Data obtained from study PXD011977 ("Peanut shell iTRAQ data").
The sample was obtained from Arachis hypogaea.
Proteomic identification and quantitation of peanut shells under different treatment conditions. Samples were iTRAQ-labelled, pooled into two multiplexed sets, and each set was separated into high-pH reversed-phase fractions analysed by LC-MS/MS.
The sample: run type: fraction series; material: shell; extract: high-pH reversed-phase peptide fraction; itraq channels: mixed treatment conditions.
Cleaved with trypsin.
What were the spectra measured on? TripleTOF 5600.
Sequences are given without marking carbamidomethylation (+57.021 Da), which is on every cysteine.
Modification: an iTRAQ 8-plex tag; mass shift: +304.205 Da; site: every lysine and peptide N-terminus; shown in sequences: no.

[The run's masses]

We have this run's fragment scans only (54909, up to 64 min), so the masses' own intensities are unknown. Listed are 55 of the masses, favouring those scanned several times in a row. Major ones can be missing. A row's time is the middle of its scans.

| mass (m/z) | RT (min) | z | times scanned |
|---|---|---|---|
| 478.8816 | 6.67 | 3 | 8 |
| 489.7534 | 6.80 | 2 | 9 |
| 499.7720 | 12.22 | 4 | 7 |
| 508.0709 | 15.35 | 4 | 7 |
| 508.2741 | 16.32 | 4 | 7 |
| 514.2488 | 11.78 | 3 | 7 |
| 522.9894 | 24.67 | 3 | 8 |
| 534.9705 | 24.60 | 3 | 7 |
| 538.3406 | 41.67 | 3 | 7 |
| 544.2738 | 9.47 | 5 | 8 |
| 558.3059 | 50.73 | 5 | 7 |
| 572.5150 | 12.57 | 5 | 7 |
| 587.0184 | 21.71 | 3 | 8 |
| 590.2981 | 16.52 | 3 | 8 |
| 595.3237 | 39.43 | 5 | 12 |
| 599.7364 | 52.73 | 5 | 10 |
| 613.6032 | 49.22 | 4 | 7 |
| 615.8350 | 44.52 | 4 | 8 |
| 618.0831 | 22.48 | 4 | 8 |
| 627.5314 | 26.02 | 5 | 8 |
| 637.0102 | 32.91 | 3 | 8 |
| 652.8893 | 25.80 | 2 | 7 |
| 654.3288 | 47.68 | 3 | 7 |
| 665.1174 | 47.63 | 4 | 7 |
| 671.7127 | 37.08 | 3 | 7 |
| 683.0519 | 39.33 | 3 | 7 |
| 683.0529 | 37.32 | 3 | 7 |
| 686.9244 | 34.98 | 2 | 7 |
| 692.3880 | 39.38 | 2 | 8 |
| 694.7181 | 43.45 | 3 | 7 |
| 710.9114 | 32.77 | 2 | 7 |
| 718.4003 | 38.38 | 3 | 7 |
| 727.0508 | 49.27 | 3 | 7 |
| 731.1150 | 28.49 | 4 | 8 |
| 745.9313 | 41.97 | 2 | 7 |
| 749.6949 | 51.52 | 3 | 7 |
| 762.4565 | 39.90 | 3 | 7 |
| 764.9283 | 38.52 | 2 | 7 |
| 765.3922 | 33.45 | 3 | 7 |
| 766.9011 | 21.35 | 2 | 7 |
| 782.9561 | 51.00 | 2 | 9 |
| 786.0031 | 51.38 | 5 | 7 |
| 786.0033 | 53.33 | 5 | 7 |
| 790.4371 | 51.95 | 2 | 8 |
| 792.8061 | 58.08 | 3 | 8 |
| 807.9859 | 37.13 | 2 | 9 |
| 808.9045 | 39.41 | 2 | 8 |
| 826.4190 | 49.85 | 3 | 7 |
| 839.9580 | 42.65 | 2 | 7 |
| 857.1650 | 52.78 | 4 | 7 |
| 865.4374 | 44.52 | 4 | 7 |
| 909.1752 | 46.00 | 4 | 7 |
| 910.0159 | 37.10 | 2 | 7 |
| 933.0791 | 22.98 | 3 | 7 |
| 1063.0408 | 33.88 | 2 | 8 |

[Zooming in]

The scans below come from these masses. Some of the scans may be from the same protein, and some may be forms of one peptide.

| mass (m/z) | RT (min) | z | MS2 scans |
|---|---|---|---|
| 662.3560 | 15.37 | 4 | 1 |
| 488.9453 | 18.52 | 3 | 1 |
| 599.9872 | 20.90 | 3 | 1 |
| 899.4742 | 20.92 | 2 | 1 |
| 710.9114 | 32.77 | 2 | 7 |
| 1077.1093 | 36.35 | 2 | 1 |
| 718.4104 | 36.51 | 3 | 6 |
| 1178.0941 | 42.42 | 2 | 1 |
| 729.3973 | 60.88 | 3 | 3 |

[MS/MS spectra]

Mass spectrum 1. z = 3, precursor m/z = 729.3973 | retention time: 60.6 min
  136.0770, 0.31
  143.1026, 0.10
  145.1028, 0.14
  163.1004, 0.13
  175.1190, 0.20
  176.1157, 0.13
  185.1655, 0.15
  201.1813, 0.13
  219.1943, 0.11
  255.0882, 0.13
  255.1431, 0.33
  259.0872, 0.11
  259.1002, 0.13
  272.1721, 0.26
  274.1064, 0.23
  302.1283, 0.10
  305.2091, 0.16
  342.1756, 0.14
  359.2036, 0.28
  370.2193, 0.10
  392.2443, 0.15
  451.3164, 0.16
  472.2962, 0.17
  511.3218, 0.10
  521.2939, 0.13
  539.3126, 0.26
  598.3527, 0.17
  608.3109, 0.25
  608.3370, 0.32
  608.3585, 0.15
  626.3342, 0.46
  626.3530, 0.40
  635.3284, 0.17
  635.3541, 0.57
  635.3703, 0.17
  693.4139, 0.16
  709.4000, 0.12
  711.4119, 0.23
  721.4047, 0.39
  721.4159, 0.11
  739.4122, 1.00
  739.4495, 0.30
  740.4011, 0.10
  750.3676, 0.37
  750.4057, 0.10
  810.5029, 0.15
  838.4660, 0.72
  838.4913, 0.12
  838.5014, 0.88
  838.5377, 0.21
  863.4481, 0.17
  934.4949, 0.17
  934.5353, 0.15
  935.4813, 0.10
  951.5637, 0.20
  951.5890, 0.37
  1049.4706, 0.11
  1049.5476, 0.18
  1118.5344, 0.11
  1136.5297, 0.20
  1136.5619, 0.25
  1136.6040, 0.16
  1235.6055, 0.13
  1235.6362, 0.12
Proposed peptides:
#1 SFSLVIVSDALDYLSPR (very high)
From: Pectin methylesterase (Ahy_B10g100822, A0A444WXS9)
Peaks accounted for: 838.5014 (b5), 635.3541 (y5), 626.3530 (b3), 750.3676 (y6), 951.5890 (b6), 255.1431 (y2-NH3), 608.3370 (b3-H2O), 136.0770 (immonium Y), 359.2036 (y3), 539.3126 (b2), 272.1721 (y2), 1136.5619 (y10), 175.1190 (y1), 863.4481 (y7), 934.4949 (y8), 472.2962 (y4), 598.3527 (a3), 810.5029 (a5), 392.2443 (b1), 342.1756 (y3-NH3), 521.2939 (b2-H2O), 1235.6362 (y11), 1118.5344 (y10-H2O), 721.4159 (b4-H2O), 511.3218 (a2)

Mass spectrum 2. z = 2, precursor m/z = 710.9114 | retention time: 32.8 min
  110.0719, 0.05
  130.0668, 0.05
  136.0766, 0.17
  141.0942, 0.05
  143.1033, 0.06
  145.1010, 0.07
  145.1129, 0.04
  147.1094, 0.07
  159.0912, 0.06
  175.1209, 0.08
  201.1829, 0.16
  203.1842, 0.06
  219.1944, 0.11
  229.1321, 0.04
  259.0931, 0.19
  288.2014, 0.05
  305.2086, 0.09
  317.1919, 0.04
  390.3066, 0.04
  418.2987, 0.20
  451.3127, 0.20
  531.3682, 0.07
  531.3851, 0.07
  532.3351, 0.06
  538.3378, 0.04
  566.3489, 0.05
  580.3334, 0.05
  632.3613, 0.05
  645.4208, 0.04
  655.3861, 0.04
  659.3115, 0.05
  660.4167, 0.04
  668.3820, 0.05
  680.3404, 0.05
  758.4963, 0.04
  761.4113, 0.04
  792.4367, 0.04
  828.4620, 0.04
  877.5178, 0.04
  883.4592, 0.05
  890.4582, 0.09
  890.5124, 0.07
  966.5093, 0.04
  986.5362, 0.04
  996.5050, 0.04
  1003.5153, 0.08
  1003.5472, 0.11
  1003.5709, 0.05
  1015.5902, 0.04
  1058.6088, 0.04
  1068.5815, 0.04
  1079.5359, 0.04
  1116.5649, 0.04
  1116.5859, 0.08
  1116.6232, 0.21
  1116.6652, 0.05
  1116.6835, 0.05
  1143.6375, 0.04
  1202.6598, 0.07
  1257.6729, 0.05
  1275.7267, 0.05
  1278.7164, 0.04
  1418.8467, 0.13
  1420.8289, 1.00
Proposed peptides:
#1 LLEETLTAAR (very high)
From: Fe2OG dioxygenase domain-containing protein (Ahy_B05g074052, A0A444YXU3)
Peaks accounted for: 1420.8289 (precursor), 418.2987 (b1), 1003.5472 (y9), 890.4582 (y8), 175.1209 (y1), 890.5124 (b5), 531.3851 (b2), 632.3613 (y6), 660.4167 (b3), 317.1919 (y3), 229.1321 (y2-NH3), 761.4113 (y7), 390.3066 (a1)

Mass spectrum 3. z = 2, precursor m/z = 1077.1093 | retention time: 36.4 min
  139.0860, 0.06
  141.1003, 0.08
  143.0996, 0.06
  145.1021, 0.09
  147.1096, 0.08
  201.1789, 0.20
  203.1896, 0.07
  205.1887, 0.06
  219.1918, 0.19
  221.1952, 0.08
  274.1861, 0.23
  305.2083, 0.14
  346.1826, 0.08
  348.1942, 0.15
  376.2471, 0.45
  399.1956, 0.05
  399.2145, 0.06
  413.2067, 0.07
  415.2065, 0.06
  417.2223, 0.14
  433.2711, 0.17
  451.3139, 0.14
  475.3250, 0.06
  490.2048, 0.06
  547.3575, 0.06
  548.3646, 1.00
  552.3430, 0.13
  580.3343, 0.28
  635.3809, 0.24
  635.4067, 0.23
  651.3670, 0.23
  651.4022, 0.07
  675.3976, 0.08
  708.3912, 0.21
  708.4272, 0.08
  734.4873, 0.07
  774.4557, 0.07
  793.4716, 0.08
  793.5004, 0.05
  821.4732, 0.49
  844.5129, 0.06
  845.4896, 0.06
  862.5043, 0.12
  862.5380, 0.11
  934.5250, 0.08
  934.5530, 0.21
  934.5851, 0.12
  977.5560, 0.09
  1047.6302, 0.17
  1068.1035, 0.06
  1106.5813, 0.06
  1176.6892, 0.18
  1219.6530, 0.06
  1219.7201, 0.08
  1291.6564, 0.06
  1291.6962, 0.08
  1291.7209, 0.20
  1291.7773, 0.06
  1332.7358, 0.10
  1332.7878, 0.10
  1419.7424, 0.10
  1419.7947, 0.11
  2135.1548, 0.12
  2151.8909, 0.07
Proposed peptides:
#1 AGFAGILLEDQVSPK (very high)
From: Uncharacterized protein (Ahy_A04g017068, A0A445D9V5)
Peaks accounted for: 548.3646 (y2), 821.4732 (b6), 376.2471 (b1), 580.3343 (b3), 635.4067 (y3), 651.3670 (b4), 934.5530 (b7), 708.3912 (b5), 1291.7209 (b10), 1176.6892 (b9), 1047.6302 (b8), 433.2711 (b2), 451.3139 (y1), 305.2083 (intact tag), 552.3430 (a3), 1419.7947 (b11), 862.5380 (y5), 1332.7878 (y9), 977.5560 (y6), 1219.6530 (y8), 845.4896 (y5-NH3), 1106.5813 (y7), 844.5129 (y5-H2O), 1068.1035 (precursor-H2O++)

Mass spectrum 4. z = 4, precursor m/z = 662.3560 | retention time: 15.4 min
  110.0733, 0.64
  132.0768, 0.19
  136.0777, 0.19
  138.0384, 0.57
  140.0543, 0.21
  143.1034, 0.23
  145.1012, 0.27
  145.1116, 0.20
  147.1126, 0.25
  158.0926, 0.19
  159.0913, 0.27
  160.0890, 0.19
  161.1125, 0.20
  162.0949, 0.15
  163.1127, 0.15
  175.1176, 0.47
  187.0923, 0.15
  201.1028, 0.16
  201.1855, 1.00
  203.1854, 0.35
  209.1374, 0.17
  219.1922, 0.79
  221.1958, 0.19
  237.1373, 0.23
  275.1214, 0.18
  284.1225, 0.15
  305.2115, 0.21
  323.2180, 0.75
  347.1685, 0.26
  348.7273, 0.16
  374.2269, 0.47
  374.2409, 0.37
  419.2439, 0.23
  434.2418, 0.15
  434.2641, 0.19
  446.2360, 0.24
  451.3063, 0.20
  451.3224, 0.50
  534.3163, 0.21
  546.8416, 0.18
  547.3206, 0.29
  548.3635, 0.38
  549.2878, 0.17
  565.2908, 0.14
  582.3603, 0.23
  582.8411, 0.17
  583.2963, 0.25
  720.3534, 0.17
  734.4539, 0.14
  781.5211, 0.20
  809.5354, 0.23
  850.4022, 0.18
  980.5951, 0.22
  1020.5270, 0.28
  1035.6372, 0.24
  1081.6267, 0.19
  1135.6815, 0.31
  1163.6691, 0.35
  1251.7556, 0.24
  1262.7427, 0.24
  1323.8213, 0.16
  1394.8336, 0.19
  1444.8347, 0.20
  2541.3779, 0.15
Proposed peptides:
#1 KSQEIGAAVSSSATATTSSVR (low)
From: BSD domain-containing protein (Ahy_B05g076862, A0A444Z417), if the peptide is right
Peaks accounted for: 175.1176 (y1), 1251.7556 (b6), 305.2115 (intact tag), 158.0926 (y1-NH3), 1081.6267 (b4)

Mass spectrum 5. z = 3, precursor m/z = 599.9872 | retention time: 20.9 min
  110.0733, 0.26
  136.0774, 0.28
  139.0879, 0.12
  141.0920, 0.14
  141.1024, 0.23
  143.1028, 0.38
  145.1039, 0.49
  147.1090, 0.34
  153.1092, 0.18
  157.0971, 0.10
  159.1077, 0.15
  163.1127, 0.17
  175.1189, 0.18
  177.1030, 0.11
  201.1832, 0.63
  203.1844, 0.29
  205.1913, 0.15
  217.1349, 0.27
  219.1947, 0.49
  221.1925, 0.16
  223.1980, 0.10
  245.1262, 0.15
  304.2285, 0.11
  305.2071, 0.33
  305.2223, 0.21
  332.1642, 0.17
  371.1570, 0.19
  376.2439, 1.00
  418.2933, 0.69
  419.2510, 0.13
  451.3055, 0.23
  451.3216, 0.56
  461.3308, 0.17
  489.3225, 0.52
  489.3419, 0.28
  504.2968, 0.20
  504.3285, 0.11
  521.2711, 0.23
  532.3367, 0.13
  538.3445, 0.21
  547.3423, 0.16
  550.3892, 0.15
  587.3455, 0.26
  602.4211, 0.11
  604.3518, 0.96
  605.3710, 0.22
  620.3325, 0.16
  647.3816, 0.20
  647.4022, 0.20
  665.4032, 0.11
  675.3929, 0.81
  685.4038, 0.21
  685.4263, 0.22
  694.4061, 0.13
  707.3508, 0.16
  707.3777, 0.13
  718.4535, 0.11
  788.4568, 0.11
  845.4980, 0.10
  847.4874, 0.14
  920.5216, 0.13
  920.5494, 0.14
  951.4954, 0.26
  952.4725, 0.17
Proposed peptides:
#1 AQTLEPFSVSATSR (very high)
From: FHA domain-containing protein (Ahy_A04g021033, A0A445DJ60)
Peaks accounted for: 376.2439 (b1), 951.4954 (y9), 587.3455 (b3-H2O), 521.2711 (y5), 605.3710 (b3), 175.1189 (y1), 620.3325 (y6), 245.1262 (y2-NH3), 847.4874 (b5), 707.3777 (y7), 718.4535 (b4)

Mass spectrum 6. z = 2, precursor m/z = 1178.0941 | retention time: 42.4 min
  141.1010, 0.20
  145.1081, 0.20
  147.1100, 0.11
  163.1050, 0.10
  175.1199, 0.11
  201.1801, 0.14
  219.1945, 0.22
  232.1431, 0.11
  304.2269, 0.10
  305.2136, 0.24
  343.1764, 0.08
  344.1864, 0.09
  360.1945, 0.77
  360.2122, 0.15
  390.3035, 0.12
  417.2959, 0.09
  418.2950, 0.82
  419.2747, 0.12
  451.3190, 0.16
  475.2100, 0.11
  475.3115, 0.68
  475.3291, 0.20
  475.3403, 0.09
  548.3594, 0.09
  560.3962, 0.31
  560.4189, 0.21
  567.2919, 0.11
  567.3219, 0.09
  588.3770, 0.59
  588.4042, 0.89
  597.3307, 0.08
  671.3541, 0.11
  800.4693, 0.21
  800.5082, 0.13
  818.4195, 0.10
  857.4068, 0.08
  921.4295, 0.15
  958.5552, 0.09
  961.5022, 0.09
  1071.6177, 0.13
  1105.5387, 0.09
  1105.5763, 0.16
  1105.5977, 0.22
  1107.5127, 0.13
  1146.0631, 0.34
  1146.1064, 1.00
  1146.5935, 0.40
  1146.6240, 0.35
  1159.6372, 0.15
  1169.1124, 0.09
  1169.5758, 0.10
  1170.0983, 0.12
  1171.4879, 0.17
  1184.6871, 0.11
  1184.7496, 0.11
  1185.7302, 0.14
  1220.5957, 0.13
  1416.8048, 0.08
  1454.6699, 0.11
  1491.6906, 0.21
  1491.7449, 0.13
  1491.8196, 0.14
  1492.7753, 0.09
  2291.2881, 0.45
Proposed peptides:
#1 LGLPDTGLISYGEM(+15.99)LDQGR (very high)
From: Uncharacterized protein (Ahy_A04g017068, A0A445D9V5)
Peaks accounted for: 1146.1064 (precursor-CH4SO++), 588.4042 (b3), 418.2950 (b1), 360.1945 (y3), 475.3115 (b2), 560.3962 (a3), 800.4693 (b5), 1171.4879 (y10), 1491.8196 (b12), 1071.6177 (b8), 390.3035 (a1), 175.1199 (y1), 232.1431 (y2), 1184.6871 (b9), 1454.6699 (y13), 1169.5758 (precursor-NH3++), 958.5552 (b7), 1169.1124 (precursor-H2O++), 343.1764 (y3-NH3), 1416.8048 (b11-H2O), 857.4068 (y8-CH4SO)

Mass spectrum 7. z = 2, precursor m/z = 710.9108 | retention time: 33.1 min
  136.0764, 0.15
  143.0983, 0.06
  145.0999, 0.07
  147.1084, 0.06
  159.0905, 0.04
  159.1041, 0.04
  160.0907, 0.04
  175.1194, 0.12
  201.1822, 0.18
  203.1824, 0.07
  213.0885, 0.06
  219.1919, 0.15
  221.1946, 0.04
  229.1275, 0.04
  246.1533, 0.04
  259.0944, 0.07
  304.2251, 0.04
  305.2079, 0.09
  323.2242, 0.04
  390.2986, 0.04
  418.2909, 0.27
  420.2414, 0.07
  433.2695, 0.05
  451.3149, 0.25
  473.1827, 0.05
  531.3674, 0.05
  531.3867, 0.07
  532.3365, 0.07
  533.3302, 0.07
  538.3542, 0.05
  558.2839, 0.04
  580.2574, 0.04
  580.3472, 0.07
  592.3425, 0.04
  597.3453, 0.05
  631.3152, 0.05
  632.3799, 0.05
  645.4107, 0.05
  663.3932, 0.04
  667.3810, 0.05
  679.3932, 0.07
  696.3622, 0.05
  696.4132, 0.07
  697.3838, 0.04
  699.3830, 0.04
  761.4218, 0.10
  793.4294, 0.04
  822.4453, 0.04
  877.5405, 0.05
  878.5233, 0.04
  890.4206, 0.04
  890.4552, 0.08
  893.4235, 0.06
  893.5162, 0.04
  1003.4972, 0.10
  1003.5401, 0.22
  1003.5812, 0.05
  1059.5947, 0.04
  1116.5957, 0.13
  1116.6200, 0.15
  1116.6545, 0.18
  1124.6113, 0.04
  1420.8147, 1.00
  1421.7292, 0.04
Same precursor as scan 2 and at about the same time. Recurring here: scan 2's b1, b2, y1, y7, y8 and y9.
Proposed peptides:
#1 LLEETLTAAR (very high)
From: Fe2OG dioxygenase domain-containing protein (Ahy_B05g074052, A0A444YXU3)
Peaks accounted for: 418.2909 (b1), 1003.5401 (y9), 175.1194 (y1), 761.4218 (y7), 890.4552 (y8), 531.3867 (b2), 632.3799 (y6), 1003.5812 (b6), 390.2986 (a1), 229.1275 (y2-NH3), 246.1533 (y2)

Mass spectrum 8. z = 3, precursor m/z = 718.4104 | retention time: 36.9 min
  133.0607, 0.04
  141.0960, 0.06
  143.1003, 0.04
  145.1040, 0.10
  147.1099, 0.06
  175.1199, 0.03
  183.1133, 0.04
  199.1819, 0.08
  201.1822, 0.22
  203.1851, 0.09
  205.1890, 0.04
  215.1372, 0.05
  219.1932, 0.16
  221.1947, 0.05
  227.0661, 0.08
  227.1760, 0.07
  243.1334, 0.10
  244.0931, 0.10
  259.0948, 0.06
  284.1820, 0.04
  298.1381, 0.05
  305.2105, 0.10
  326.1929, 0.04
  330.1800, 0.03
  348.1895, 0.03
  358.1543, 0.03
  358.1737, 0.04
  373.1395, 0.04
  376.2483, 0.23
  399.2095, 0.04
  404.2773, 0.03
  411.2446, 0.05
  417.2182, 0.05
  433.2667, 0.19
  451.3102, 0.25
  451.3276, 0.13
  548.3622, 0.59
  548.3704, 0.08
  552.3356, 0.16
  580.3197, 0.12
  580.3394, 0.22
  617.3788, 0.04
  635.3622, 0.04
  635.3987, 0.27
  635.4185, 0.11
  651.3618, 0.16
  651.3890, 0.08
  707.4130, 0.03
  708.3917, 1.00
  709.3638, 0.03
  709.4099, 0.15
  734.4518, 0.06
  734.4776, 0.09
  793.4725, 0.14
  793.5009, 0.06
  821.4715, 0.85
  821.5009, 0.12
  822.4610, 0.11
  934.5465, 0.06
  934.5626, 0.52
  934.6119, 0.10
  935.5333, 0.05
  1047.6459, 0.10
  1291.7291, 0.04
Same neutral mass as scan 3, at another charge. The peaks in common include scan 3's b5, b6, b7, b8, b10, y1, y2 and y3.
Proposed peptides:
#1 AGFAGILLEDQVSPK (very high)
From: Uncharacterized protein (Ahy_A04g017068, A0A445D9V5)
Peaks accounted for: 708.3917 (b5), 821.4715 (b6), 934.5626 (b7), 635.3987 (y3), 451.3102 (y1), 376.2483 (b1), 580.3394 (b3), 433.2667 (b2), 552.3356 (a3), 244.0931 (int DQ), 1047.6459 (b8), 305.2105 (intact tag), 243.1334 (int LE), 734.4776 (y4), 651.3890 (b4), 548.3704 (y2), 227.1760 (int IL), 215.1372 (int LE-CO), 1291.7291 (b10)

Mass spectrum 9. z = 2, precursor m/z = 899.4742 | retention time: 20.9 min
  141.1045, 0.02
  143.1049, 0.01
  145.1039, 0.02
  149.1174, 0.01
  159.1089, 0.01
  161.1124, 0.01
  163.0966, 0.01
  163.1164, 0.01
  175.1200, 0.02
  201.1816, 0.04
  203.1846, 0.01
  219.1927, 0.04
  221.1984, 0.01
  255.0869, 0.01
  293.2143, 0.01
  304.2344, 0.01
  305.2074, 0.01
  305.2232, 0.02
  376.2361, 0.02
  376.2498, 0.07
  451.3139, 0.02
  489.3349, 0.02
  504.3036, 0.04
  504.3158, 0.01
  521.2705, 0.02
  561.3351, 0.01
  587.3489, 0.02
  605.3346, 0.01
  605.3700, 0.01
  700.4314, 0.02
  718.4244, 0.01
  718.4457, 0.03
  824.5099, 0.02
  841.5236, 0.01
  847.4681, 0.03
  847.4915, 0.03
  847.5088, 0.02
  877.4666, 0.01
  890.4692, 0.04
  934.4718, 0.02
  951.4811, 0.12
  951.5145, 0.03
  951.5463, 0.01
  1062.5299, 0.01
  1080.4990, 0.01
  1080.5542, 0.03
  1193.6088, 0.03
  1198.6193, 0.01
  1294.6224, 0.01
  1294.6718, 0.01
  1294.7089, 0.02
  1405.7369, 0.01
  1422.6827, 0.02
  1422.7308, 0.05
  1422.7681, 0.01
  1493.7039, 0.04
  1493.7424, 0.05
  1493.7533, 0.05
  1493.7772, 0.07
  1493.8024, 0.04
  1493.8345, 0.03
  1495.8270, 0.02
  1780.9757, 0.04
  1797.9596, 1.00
Same neutral mass as scan 5, at another charge and at about the same time. Shared peaks include that scan's b1, b3, b4, b5, y1, y5 and y9.
Proposed peptides:
#1 AQTLEPFSVSATSR (very high)
From: FHA domain-containing protein (Ahy_A04g021033, A0A445DJ60)
Peaks accounted for: 951.4811 (y9), 376.2498 (b1), 1422.7308 (y13), 504.3036 (b2), 890.4692 (precursor-H2O++), 718.4457 (b4), 847.4915 (b5), 1080.5542 (y10), 1193.6088 (y11), 587.3489 (b3-H2O), 521.2705 (y5), 175.1200 (y1), 934.4718 (y9-NH3), 700.4314 (b4-H2O), 1294.6718 (y12), 605.3700 (b3), 1062.5299 (y10-H2O)

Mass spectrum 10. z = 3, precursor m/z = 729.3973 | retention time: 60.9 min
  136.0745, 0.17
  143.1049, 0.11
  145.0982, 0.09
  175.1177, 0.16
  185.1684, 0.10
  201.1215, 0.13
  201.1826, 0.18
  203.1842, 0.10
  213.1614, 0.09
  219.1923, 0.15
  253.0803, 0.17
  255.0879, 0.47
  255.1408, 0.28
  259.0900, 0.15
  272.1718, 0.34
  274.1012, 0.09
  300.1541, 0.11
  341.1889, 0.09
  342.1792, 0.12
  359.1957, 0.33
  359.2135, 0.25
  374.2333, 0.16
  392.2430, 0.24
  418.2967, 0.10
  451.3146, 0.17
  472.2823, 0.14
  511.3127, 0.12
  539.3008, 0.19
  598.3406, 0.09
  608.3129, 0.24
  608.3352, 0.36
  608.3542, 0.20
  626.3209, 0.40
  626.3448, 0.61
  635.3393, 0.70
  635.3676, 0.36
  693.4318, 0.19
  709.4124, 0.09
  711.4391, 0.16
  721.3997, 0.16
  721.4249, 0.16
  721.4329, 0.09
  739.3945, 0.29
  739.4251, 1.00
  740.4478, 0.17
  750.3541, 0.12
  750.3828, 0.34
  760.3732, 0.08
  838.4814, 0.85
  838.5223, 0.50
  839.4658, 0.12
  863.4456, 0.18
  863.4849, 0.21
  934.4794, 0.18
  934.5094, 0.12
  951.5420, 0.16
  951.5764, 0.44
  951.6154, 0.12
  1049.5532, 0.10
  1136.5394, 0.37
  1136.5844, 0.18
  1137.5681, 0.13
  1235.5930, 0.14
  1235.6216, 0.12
The same precursor as scan 1 and at about the same time. Shared peaks include scan 1's y2, y3, y5, y6, y7, y8, y10 and y11.
Proposed peptides:
#1 SFSLVIVSDALDYLSPR (very high)
From: Pectin methylesterase (Ahy_B10g100822, A0A444WXS9)
Peaks accounted for: 739.4251 (b4), 838.4814 (b5), 635.3393 (y5), 626.3448 (b3), 951.5764 (b6), 1136.5394 (y10), 608.3352 (b3-H2O), 272.1718 (y2), 750.3828 (y6), 359.1957 (y3), 255.1408 (y2-NH3), 392.2430 (b1), 539.3008 (b2), 863.4456 (y7), 136.0745 (immonium Y), 175.1177 (y1), 721.4249 (b4-H2O), 472.2823 (y4), 201.1215 (int SL), 342.1792 (y3-NH3), 934.5094 (y8), 511.3127 (a2), 1235.6216 (y11), 300.1541 (int DAL), 598.3406 (a3), 341.1889 (y3-H2O), 274.1012 (int SDA)

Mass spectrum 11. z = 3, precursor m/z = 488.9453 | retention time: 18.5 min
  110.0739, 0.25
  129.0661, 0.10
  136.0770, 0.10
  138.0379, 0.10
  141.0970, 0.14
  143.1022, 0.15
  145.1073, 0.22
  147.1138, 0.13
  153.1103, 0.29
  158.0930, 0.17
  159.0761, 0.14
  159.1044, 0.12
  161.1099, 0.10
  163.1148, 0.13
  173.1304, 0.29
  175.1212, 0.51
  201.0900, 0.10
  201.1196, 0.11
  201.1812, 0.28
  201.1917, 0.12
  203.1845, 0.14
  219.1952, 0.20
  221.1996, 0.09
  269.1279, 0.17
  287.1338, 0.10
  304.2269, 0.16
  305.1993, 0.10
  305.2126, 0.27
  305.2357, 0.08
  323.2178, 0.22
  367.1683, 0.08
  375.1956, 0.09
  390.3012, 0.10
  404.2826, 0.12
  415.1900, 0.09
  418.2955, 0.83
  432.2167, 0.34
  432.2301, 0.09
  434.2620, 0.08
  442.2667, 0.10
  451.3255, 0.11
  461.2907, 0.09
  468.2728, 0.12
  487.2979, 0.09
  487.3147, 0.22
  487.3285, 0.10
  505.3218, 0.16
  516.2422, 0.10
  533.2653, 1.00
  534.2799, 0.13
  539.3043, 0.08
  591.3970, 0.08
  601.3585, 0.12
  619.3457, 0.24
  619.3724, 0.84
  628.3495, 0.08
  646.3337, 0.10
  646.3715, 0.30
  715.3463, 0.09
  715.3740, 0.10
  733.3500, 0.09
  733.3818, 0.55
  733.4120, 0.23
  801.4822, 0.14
Proposed peptides:
#1 ISNISLTGAER (very high)
From: Signal recognition particle subunit SRP68 (Ahy_B08g089044, A0A444XXH6)
Peaks accounted for: 533.2653 (y5), 619.3724 (b3), 418.2955 (b1), 733.3818 (y7), 175.1212 (y1), 432.2167 (y4), 305.2126 (intact tag), 487.3147 (b2-H2O), 158.0930 (y1-NH3), 505.3218 (b2), 159.0761 (int TG), 801.4822 (b5-H2O), 601.3585 (b3-H2O), 390.3012 (a1), 516.2422 (y5-NH3), 129.0661 (int GA), 287.1338 (y2-NH3), 715.3740 (y7-H2O), 415.1900 (y4-NH3), 375.1956 (y3), 628.3495 (y6-H2O)

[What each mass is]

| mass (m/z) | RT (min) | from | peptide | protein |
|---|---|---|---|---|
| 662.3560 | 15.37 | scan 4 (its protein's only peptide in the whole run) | KSQEIGAAVSSSATATTSSVR (only a guess) | BSD domain-containing protein (A0A444Z417), if the peptide is right (rests on one peptide) |
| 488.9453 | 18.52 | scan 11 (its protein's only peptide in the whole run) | ISNISLTGAER | Signal recognition particle subunit SRP68 (A0A444XXH6) (rests on one peptide) |
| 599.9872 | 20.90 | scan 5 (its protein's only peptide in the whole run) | AQTLEPFSVSATSR | FHA domain-containing protein (A0A445DJ60) (rests on one peptide) |
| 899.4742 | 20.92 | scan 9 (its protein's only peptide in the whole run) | AQTLEPFSVSATSR | FHA domain-containing protein (A0A445DJ60) (rests on one peptide) |
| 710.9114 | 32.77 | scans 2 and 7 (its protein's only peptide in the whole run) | LLEETLTAAR | Fe2OG dioxygenase domain-containing protein (A0A444YXU3) (rests on one peptide) |
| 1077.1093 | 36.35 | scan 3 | AGFAGILLEDQVSPK | Uncharacterized protein (A0A445D9V5) |
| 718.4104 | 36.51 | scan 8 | AGFAGILLEDQVSPK | Uncharacterized protein (A0A445D9V5) |
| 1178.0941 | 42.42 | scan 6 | LGLPDTGLISYGEM(+15.99)LDQGR | Uncharacterized protein (A0A445D9V5) |
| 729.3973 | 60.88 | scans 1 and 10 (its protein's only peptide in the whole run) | SFSLVIVSDALDYLSPR | Pectin methylesterase (A0A444WXS9) (rests on one peptide) |

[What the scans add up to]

- Scans 3, 6 and 8: 2 peptides of Uncharacterized protein (Ahy_A04g017068, A0A445D9V5). These scans cover residues 135-153 and 187-201 of its 446 residues.